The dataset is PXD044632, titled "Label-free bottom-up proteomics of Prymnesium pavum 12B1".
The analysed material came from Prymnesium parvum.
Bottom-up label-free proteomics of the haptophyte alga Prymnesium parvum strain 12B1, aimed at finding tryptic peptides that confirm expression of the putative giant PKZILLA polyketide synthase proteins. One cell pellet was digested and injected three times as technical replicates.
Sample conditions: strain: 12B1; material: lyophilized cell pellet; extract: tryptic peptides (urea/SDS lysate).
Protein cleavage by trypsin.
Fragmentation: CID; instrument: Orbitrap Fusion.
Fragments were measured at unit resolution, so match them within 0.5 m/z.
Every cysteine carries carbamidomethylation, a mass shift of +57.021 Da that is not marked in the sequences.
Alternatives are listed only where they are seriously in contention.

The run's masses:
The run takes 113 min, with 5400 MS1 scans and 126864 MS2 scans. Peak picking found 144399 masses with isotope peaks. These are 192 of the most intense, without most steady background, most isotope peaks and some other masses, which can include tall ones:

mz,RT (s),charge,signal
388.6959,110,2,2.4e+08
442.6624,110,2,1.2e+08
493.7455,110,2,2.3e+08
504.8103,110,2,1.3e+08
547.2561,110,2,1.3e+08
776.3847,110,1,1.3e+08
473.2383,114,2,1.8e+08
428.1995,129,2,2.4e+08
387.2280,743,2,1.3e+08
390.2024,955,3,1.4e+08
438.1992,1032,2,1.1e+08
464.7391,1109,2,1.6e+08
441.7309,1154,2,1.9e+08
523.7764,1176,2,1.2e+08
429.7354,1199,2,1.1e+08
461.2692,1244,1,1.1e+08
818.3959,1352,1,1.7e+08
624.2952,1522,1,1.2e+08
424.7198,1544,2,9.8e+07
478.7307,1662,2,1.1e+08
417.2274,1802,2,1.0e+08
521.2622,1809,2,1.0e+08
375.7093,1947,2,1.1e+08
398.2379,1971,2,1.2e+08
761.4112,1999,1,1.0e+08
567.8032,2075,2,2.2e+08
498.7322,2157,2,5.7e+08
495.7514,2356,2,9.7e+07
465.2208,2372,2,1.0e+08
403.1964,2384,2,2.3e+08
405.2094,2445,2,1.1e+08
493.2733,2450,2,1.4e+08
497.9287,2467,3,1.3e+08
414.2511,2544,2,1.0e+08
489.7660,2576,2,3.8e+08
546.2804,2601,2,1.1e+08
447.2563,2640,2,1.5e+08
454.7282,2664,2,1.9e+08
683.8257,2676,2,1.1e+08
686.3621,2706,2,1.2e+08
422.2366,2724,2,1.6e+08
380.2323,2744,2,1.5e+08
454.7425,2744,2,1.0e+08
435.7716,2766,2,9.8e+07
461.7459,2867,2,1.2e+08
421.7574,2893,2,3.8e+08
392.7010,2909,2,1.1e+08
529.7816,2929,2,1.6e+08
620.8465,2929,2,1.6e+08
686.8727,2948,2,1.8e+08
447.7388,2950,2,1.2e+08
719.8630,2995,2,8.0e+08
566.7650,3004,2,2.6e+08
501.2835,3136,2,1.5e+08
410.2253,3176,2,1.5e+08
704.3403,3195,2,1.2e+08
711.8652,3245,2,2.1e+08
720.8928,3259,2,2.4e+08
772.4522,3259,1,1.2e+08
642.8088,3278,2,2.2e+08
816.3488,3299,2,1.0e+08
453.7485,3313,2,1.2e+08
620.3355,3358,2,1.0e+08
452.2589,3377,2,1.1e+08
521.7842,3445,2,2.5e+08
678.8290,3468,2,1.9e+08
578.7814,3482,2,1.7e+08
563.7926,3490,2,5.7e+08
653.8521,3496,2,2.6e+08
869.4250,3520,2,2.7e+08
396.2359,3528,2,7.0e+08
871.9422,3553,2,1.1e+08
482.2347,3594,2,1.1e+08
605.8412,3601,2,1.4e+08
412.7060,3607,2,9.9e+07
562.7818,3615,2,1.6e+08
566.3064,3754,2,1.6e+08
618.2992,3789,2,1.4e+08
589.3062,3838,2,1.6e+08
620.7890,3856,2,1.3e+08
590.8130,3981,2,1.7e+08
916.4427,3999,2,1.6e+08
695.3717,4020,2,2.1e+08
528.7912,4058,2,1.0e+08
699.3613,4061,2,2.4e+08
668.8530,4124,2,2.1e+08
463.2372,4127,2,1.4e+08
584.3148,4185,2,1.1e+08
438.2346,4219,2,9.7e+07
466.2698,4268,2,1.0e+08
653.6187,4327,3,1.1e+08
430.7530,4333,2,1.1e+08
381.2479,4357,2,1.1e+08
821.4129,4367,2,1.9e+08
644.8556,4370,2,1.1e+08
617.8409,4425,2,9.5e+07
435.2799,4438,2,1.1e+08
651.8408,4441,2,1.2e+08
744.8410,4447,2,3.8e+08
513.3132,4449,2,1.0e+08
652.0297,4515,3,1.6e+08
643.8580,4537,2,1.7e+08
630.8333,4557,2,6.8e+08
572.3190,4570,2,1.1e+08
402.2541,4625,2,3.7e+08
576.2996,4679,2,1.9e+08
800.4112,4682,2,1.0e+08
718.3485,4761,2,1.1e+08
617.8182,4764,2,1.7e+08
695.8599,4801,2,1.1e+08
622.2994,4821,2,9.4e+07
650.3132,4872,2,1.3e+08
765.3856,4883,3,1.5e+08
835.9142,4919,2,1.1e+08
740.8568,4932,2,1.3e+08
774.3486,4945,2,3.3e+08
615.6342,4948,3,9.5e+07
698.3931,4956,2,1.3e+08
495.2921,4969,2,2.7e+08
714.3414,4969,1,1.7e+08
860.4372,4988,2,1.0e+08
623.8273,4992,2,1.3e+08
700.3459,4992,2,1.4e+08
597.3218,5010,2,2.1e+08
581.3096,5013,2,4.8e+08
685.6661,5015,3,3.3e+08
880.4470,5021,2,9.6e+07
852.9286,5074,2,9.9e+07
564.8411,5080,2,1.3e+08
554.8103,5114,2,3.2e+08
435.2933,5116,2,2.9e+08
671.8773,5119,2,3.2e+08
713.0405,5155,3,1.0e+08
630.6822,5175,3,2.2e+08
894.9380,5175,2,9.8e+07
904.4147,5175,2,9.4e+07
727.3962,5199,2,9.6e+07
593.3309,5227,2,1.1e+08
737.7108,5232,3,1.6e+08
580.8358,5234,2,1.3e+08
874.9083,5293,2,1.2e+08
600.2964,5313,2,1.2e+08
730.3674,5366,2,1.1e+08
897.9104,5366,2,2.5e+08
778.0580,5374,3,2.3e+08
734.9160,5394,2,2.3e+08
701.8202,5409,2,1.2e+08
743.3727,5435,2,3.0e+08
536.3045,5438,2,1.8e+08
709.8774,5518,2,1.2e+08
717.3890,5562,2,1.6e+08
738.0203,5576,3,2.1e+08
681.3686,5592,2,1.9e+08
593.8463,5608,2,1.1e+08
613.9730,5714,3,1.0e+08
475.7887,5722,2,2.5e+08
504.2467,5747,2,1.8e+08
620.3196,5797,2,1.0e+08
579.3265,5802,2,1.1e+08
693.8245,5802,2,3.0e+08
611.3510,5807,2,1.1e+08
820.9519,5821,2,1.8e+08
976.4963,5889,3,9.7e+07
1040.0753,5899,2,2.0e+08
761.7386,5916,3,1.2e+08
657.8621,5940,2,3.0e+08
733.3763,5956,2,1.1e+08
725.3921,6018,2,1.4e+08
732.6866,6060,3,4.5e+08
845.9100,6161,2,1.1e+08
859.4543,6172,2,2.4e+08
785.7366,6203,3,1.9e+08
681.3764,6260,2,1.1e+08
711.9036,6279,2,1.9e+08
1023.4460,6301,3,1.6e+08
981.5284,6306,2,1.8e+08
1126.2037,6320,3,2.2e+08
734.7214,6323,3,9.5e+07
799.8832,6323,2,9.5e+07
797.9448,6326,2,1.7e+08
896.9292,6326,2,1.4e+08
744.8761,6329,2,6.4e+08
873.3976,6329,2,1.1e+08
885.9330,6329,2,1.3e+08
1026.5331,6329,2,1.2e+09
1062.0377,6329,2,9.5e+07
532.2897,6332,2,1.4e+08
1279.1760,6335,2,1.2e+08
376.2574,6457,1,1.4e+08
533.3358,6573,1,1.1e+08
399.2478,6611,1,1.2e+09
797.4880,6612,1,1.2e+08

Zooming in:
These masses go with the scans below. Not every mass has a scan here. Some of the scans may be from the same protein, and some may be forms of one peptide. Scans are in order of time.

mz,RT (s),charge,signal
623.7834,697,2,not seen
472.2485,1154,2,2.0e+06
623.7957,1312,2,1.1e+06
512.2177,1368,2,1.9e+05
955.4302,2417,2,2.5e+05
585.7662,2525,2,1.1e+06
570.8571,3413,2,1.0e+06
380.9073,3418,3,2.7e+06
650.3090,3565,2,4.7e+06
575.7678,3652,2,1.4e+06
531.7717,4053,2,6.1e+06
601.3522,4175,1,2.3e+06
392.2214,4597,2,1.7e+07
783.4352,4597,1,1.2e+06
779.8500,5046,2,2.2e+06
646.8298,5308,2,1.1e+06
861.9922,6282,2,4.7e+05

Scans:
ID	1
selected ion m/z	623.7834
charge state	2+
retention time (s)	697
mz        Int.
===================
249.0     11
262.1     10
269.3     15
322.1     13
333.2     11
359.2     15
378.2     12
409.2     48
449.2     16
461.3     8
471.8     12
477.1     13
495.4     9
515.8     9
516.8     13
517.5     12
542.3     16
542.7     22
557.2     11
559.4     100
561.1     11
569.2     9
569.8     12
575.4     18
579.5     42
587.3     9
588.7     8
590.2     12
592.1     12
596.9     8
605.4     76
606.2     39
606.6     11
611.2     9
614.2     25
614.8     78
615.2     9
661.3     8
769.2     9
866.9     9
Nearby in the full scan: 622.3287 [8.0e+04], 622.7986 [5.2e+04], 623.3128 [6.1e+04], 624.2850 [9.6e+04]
Fragment ions: 614.8 -> p-H2O++; 590.2 -> y5; 333.2 -> y3; 262.1 -> y2; 569.2 -> b5-NH3; 461.3 -> y4; 661.3 -> y6
Peptide: QQAEEAEQASR - 0.99
Source protein: PH domain-containing protein (AB1Y20_013962, A0AB34IES4)

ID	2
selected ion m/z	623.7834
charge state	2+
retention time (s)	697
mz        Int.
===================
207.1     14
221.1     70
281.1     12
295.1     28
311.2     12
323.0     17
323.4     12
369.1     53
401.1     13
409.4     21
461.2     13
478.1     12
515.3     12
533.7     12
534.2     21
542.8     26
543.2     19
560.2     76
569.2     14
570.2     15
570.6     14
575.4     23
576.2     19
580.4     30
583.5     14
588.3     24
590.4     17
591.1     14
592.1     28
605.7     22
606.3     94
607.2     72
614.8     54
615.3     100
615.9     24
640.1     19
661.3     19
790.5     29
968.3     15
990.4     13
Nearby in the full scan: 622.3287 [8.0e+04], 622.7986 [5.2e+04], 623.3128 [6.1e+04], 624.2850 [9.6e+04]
The same precursor as scan 1 and at about the same time. Shared peaks include that scan's y4, y5 and y6.
Fragment ions: 560.2 -> y10++; 614.8 -> p-H2O++; 790.5 -> y7; 661.3 -> y6; 590.4 -> y5; 569.2 -> b5-NH3; 990.4 -> y9; 461.2 -> y4; 311.2 -> b3-NH3
Peptide: QQAEEAEQASR - 0.99
Source protein: PH domain-containing protein (AB1Y20_013962, A0AB34IES4)

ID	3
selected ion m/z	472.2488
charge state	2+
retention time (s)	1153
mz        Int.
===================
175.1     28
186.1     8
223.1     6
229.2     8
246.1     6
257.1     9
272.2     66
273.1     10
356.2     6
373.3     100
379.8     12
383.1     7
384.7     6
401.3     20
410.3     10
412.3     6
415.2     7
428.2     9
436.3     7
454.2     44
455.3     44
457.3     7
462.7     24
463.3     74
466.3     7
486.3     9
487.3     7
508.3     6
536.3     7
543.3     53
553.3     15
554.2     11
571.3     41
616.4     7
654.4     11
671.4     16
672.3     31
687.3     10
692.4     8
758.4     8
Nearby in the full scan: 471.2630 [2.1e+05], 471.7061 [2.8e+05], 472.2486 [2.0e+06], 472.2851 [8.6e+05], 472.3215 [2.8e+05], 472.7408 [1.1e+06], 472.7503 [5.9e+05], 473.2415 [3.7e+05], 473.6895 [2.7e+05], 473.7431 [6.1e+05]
Fragment ions: 373.3 -> y3; 463.3 -> p-H2O++; 272.2 -> y2; 543.3 -> y5; 571.3 -> b7; 672.3 -> b8; 175.1 -> y1; 401.3 -> b5; 671.4 -> y6; 553.3 -> b7-H2O; 379.8 -> y7++; 654.4 -> b8-H2O or y6-NH3; 273.1 -> b4; 486.3 -> y4; 758.4 -> y7; 186.1 -> b3; 415.2 -> y8++; 383.1 -> b5-H2O; 356.2 -> y3-NH3
Peptide: GGASQGLTPR - 0.99
Source protein: proline--tRNA ligase (AB1Y20_020941, A0AB34JKN1)

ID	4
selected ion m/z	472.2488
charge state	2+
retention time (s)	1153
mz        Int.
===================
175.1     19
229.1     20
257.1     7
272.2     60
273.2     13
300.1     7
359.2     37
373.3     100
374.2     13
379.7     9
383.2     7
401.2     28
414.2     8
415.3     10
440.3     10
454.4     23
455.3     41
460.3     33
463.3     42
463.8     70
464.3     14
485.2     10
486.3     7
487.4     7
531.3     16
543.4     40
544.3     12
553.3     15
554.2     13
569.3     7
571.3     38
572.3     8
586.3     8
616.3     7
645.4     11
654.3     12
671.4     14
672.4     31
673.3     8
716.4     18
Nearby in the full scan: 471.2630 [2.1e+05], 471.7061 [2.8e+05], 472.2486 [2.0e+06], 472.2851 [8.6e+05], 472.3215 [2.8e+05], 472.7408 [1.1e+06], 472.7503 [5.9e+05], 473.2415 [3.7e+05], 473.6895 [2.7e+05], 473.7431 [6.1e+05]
The same precursor as scan 3 and at about the same time. Recurring here: that scan's y1, y2, y3, y4, y5, y6, y7++ and y8++.
Fragment ions: 373.3 -> y3; 272.2 -> y2; 463.3 -> p-H2O++; 543.4 -> y5; 571.3 -> b7; 672.4 -> b8; 401.2 -> b5; 175.1 -> y1; 553.3 -> b7-H2O; 671.4 -> y6; 273.2 -> b4; 374.2 -> y3 isotope; 544.3 -> y5 isotope; 654.3 -> b8-H2O or y6-NH3; 415.3 -> y8++; 379.7 -> y7++; 572.3 -> b7 isotope; 673.3 -> b8 isotope; 383.2 -> b5-H2O; 486.3 -> y4
Peptide: GGASQGLTPR - 0.99
Source protein: proline--tRNA ligase (AB1Y20_020941, A0AB34JKN1)

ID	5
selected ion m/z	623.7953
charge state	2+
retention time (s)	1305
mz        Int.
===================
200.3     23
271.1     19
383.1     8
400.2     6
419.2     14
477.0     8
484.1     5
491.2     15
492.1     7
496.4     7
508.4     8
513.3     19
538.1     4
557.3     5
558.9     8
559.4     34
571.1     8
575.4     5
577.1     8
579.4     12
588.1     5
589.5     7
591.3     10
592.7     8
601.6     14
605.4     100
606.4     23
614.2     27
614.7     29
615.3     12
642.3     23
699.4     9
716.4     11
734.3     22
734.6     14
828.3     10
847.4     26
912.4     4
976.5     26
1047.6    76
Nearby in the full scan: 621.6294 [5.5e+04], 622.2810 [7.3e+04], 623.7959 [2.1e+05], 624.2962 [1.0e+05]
Fragment ions: 605.4 -> y7; 1047.6 -> y11; 614.7 -> p-H2O++; 976.5 -> y10; 847.4 -> y9; 642.3 -> b6; 606.4 -> y7 isotope; 200.3 -> b2 or y2-H2O; 734.3 -> y8; 271.1 -> b3; 513.3 -> b5; 419.2 -> y5; 579.4 -> y12-H2O++; 716.4 -> y8-H2O; 828.3 -> b8; 699.4 -> b7; 383.1 -> b4-NH3; 496.4 -> b5-NH3; 400.2 -> b4
Peptide: AQAELEGEGSGAK - 0.99
Source protein: t-SNARE coiled-coil homology domain-containing protein (AB1Y20_023741, A0AB34JH47)

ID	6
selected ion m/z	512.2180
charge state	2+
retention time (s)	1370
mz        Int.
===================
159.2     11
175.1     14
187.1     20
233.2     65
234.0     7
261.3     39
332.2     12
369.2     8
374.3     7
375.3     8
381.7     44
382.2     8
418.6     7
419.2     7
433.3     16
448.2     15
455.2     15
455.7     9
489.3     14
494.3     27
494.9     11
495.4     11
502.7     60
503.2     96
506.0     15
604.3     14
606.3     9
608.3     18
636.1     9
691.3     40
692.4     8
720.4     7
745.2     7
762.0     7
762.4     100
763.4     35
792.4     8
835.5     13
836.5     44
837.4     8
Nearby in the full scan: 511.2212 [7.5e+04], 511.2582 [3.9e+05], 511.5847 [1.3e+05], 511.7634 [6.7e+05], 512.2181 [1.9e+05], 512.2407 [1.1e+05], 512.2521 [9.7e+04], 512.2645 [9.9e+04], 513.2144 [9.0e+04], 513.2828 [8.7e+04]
Fragment ions: 762.4 -> b9; 503.2 -> p-H2O++; 691.3 -> b8; 763.4 -> b9 isotope; 187.1 -> b2; 448.2 -> y4; 489.3 -> b6; 175.1 -> y1; 332.2 -> y7++; 159.2 -> a2; 606.3 -> y6; 837.4 -> y9; 692.4 -> b8 isotope; 419.2 -> y9++; 745.2 -> b9-NH3
Peptide: GESSGASDASR - 0.98
Source protein: UBA domain-containing protein (AB1Y20_014582, A0AB34IB67)

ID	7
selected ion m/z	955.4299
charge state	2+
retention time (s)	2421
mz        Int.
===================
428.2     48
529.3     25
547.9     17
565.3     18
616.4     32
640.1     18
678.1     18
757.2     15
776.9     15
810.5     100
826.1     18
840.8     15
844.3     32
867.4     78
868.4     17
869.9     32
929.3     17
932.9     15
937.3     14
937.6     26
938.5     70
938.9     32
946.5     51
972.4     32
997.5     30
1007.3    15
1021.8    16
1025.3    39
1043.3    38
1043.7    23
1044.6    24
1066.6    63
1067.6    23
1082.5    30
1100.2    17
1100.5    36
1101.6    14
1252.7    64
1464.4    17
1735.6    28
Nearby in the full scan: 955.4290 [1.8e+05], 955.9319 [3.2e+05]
Fragment ions: 810.5 -> y8; 867.4 -> y9; 938.5 -> y10; 1252.7 -> y14; 1066.6 -> y12; 946.5 -> p-H2O++; 428.2 -> y4; 1043.3 -> b14; 1100.5 -> b15; 616.4 -> y6; 972.4 -> b13; 844.3 -> b11; 869.9 -> y20++; 1082.5 -> b15-H2O; 1735.6 -> b22; 529.3 -> y5 or b8; 1067.6 -> y12 isotope; 640.1 -> b9-H2O; 868.4 -> y9 isotope; 776.9 -> y18++; 1101.6 -> b15 isotope
Peptide: GGGGEGGGEGEGAAGPPSTPGVR - 0.99
Source protein: non-specific serine/threonine protein kinase (AB1Y20_008272, A0AB34IVZ8)

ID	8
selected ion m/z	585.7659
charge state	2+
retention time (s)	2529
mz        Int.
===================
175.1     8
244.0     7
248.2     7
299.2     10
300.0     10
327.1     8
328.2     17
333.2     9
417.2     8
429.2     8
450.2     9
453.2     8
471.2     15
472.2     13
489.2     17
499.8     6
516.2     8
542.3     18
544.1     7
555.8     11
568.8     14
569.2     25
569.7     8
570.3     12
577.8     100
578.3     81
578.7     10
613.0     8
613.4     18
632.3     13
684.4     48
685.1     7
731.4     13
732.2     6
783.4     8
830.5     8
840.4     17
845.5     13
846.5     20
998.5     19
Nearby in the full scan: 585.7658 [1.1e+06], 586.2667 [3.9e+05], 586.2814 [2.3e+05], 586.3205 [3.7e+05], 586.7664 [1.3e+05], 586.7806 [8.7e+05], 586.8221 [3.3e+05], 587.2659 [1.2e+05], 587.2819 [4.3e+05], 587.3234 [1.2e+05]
Fragment ions: no assignments
Peptide: not identified

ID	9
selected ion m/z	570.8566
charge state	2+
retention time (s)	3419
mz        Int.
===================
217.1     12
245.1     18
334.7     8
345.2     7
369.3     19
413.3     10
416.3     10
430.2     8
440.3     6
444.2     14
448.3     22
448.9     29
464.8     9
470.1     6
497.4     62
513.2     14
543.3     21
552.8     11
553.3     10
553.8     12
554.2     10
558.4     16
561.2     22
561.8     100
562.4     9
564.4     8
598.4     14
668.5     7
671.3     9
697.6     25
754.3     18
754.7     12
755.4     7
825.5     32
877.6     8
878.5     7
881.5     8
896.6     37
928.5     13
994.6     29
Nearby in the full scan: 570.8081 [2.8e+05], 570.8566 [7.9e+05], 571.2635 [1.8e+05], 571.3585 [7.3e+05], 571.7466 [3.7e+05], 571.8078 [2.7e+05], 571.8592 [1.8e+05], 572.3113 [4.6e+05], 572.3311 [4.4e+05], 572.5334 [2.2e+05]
Fragment ions: 561.8 -> p-H2O++; 497.4 -> y10++; 896.6 -> y9; 825.5 -> y8; 448.9 -> y9++; 994.6 -> b10; 697.6 -> y6; 543.3 -> b6; 245.1 -> b2; 444.2 -> b5; 598.4 -> y5; 217.1 -> a2; 413.3 -> y8++; 416.3 -> a5; 671.3 -> b7; 881.5 -> b9; 345.2 -> a4
Peptide: FPAGAVKPLIK - 0.99
Source protein: Peptidase A1 domain-containing protein (AB1Y20_018108, A0AB34JQ00)

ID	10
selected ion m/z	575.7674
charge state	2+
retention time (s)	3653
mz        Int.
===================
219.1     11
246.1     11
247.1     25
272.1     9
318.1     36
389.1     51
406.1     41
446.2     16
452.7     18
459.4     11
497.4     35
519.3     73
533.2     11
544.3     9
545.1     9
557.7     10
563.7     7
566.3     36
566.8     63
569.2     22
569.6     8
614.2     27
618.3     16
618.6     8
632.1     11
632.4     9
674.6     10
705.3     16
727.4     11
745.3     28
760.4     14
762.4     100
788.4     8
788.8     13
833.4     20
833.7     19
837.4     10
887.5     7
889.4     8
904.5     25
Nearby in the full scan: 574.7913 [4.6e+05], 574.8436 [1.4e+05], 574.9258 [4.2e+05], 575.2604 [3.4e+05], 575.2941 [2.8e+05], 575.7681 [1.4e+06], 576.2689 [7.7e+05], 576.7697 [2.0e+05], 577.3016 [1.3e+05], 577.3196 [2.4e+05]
Fragment ions: 762.4 -> y7; 519.3 -> y4; 566.8 -> p-H2O++; 389.1 -> b4; 406.1 -> y3; 318.1 -> b3; 745.3 -> b8; 614.2 -> b7-H2O; 247.1 -> b2; 904.5 -> y9; 833.4 -> y8; 452.7 -> y9++; 618.3 -> y5; 446.2 -> b5; 705.3 -> y6; 727.4 -> b8-H2O; 219.1 -> a2; 246.1 -> y2; 533.2 -> b6; 632.1 -> b7
Peptide: DMAAGSVLCAR - 0.99
Source protein: proline--tRNA ligase (AB1Y20_020941, A0AB34JKN1)

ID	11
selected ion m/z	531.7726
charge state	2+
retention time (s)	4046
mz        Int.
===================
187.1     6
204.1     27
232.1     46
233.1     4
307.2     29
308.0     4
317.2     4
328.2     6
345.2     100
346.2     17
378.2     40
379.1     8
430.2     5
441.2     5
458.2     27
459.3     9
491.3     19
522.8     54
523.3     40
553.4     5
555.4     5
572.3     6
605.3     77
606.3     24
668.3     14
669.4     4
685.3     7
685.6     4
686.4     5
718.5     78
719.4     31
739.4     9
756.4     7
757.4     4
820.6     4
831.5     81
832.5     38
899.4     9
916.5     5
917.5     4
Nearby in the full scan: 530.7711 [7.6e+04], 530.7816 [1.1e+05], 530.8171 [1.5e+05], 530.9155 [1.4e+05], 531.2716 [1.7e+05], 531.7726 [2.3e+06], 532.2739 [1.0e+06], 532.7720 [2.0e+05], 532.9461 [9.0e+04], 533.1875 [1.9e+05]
Fragment ions: 345.2 -> b3; 831.5 -> y7; 718.5 -> y6; 605.3 -> y5; 522.8 -> p-H2O++; 232.1 -> b2; 378.2 -> y3; 832.5 -> y7 isotope; 719.4 -> y6 isotope; 307.2 -> y2; 458.2 -> b4; 204.1 -> a2; 606.3 -> y5 isotope; 491.3 -> y4; 668.3 -> b6-NH3; 739.4 -> b7-NH3; 899.4 -> b8-NH3; 459.3 -> b4 isotope; 379.1 -> y3 isotope; 685.3 -> b6; 756.4 -> b7; 328.2 -> b3-NH3; 572.3 -> b5; 916.5 -> b8; 441.2 -> b4-NH3; 430.2 -> a4; 555.4 -> b5-NH3; 669.4 -> b6-NH3 isotope; 317.2 -> a3; 757.4 -> b7 isotope
Peptide: CALLNIACK - 0.99
Source protein: Peptidase A1 domain-containing protein (AB1Y20_018108, A0AB34JQ00)

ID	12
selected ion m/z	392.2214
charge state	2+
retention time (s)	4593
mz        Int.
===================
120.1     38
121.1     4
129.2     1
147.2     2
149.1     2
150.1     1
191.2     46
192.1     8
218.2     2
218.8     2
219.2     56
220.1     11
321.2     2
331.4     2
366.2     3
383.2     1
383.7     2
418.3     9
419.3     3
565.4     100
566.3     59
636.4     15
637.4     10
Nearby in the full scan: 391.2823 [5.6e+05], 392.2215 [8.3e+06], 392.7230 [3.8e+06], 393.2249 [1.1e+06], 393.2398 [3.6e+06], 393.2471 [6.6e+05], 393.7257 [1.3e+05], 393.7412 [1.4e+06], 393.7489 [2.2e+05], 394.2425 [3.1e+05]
Fragment ions: 565.4 -> y5; 219.2 -> b2; 191.2 -> a2; 636.4 -> y6; 637.4 -> b6; 418.3 -> y4; 366.2 -> b3; 419.3 -> y4 isotope; 147.2 -> y1; 218.2 -> y2; 331.4 -> y3; 129.2 -> y1-H2O
Peptide: FAFSLAK - 0.99
Source protein: Peptidase A1 domain-containing protein (AB1Y20_018108, A0AB34JQ00)

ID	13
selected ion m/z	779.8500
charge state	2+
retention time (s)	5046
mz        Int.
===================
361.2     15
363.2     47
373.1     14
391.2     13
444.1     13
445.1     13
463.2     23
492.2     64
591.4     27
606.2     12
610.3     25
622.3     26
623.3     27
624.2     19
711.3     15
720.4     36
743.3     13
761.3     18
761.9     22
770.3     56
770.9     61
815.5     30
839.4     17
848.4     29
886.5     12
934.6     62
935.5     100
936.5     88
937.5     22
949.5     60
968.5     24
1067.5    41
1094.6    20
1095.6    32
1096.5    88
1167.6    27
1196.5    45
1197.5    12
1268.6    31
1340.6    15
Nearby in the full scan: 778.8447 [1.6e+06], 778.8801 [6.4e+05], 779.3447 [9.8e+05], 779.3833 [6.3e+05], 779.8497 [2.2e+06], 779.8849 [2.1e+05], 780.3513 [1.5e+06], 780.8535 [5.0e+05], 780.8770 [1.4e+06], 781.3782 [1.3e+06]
Fragment ions: 1096.5 -> y9; 492.2 -> y4; 770.9 -> p-H2O++; 949.5 -> y8; 363.2 -> y3; 1196.5 -> b10; 1067.5 -> b9; 720.4 -> y6; 848.4 -> y7; 591.4 -> y5; 610.3 -> b5; 968.5 -> b8; 463.2 -> b4; 839.4 -> b7; 711.3 -> b6; 1340.6 -> y11; 445.1 -> b4-H2O; 1197.5 -> b10 isotope
Peptide: AFDEFTQEVESTR - 0.99
Source protein: t-SNARE coiled-coil homology domain-containing protein (AB1Y20_023741, A0AB34JH47)

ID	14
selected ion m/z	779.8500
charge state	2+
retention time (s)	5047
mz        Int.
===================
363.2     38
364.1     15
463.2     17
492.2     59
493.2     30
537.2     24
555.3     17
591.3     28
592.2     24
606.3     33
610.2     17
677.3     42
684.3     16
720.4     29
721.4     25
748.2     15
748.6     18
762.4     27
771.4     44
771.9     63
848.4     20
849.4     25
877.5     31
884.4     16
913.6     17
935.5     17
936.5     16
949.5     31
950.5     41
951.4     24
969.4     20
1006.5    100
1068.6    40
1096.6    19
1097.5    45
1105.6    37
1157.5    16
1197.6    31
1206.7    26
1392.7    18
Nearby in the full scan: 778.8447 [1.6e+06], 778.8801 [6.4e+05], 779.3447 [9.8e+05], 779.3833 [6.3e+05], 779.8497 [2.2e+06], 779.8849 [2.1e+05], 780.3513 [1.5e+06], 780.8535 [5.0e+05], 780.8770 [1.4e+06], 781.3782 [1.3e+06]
The same precursor as scan 13 and at about the same time. The peaks in common include scan 13's b5, y3, y4, y5, y6, y7, y8 and y9.
Fragment ions: 492.2 -> y4; 950.5 -> b8-H2O; 363.2 -> y3; 949.5 -> y8; 720.4 -> y6; 591.3 -> y5; 848.4 -> y7; 1096.6 -> y9; 463.2 -> b4; 610.2 -> b5
Peptide: AFDEFTQEVESTR - 0.99
Source protein: t-SNARE coiled-coil homology domain-containing protein (AB1Y20_023741, A0AB34JH47)

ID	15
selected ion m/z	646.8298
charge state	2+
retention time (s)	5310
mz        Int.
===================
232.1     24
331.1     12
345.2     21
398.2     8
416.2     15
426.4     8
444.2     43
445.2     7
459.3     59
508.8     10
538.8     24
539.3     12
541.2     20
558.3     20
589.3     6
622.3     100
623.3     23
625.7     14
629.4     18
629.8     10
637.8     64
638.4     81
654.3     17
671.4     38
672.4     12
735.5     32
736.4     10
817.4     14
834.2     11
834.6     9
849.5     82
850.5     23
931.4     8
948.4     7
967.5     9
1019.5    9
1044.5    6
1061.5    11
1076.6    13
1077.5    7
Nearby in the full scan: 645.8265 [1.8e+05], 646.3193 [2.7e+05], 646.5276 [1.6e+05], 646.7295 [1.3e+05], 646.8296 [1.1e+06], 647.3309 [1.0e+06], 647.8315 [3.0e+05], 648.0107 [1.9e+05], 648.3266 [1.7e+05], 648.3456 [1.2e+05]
Fragment ions: 622.3 -> y5; 849.5 -> y7; 637.8 -> p-H2O++; 459.3 -> y4; 444.2 -> b5; 671.4 -> b7; 735.5 -> y6; 232.1 -> y2; 538.8 -> y10++; 850.5 -> y7 isotope; 623.3 -> y5 isotope; 345.2 -> y3; 541.2 -> b6-NH3; 558.3 -> b6; 654.3 -> b7-NH3; 416.2 -> a5; 817.4 -> b8-NH3; 1076.6 -> y10; 331.1 -> b4; 672.4 -> b7 isotope; 1061.5 -> b10; 736.4 -> y6 isotope; 1019.5 -> y9; 931.4 -> b9-NH3; 1077.5 -> y10 isotope; 948.4 -> b9; 445.2 -> b5 isotope; 1044.5 -> b10-NH3; 589.3 -> y11++
Peptide: DTGGLNLYNLGR - 0.99
Source protein: Ribosomal protein S18 (AB1Y20_019570, A0AB34JRE0)

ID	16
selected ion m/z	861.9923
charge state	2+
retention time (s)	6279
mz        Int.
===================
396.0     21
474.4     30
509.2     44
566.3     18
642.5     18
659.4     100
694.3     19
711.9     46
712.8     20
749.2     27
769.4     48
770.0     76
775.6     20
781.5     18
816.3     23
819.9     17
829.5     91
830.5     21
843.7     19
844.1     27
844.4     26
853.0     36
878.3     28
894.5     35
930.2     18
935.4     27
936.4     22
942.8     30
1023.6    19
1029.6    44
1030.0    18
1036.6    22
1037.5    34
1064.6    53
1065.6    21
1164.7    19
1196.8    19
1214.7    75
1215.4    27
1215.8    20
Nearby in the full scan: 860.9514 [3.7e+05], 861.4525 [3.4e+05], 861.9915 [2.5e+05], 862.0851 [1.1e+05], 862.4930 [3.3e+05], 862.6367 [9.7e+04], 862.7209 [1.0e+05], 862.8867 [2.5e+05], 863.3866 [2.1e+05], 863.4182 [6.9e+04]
Fragment ions: 659.4 -> y6; 829.5 -> y8; 1214.7 -> y12; 1064.6 -> b11; 769.4 -> y15++; 509.2 -> b5; 1029.6 -> y10; 853.0 -> p-H2O++; 894.5 -> b9; 474.4 -> y4; 1036.6 -> a11; 830.5 -> y8 isotope; 1065.6 -> b11 isotope; 1196.8 -> y12-H2O; 694.3 -> b7; 781.5 -> b8; 566.3 -> b6
Peptide: ANPLIGQSLGLGQVLSR - 0.99
Source protein: RRM domain-containing protein (AB1Y20_012719, A0AB34ILL4)

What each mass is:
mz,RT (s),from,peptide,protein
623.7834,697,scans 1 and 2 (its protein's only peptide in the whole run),QQAEEAEQASR,PH domain-containing protein (A0AB34IES4) (rests on one peptide)
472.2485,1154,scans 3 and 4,GGASQGLTPR,proline--tRNA ligase (A0AB34JKN1)
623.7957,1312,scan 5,AQAELEGEGSGAK,t-SNARE coiled-coil homology domain-containing protein (A0AB34JH47)
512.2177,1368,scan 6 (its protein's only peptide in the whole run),GESSGASDASR,UBA domain-containing protein (A0AB34IB67) (rests on one peptide)
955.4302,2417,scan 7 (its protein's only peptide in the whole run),GGGGEGGGEGEGAAGPPSTPGVR,non-specific serine/threonine protein kinase (A0AB34IVZ8) (rests on one peptide)
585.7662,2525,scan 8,not assigned,-
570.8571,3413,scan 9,FPAGAVKPLIK,Peptidase A1 domain-containing protein (A0AB34JQ00)
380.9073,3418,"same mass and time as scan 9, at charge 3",FPAGAVKPLIK,Peptidase A1 domain-containing protein (A0AB34JQ00)
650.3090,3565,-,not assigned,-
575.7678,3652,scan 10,DMAAGSVLCAR,proline--tRNA ligase (A0AB34JKN1)
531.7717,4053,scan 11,CALLNIACK,Peptidase A1 domain-containing protein (A0AB34JQ00)
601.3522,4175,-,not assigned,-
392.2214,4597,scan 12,FAFSLAK,Peptidase A1 domain-containing protein (A0AB34JQ00)
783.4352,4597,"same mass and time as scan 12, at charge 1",FAFSLAK,Peptidase A1 domain-containing protein (A0AB34JQ00)
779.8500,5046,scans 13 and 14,AFDEFTQEVESTR,t-SNARE coiled-coil homology domain-containing protein (A0AB34JH47)
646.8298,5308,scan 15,DTGGLNLYNLGR,Ribosomal protein S18 (A0AB34JRE0)
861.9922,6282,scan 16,ANPLIGQSLGLGQVLSR,RRM domain-containing protein (A0AB34ILL4)

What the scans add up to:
- Scans 3, 4 and 10: 2 peptides of proline--tRNA ligase (AB1Y20_020941, A0AB34JKN1). These scans cover residues 62-71 and 435-445 of its 569 residues.
- Scans 5, 13 and 14: 2 peptides of t-SNARE coiled-coil homology domain-containing protein (AB1Y20_023741, A0AB34JH47). These scans cover residues 103-115 and 206-218 of its 259 residues.
- Scans 9, 11 and 12: 3 peptides of Peptidase A1 domain-containing protein (AB1Y20_018108, A0AB34JQ00). These scans cover residues 401-409, 509-515 and 593-603 of its 687 residues.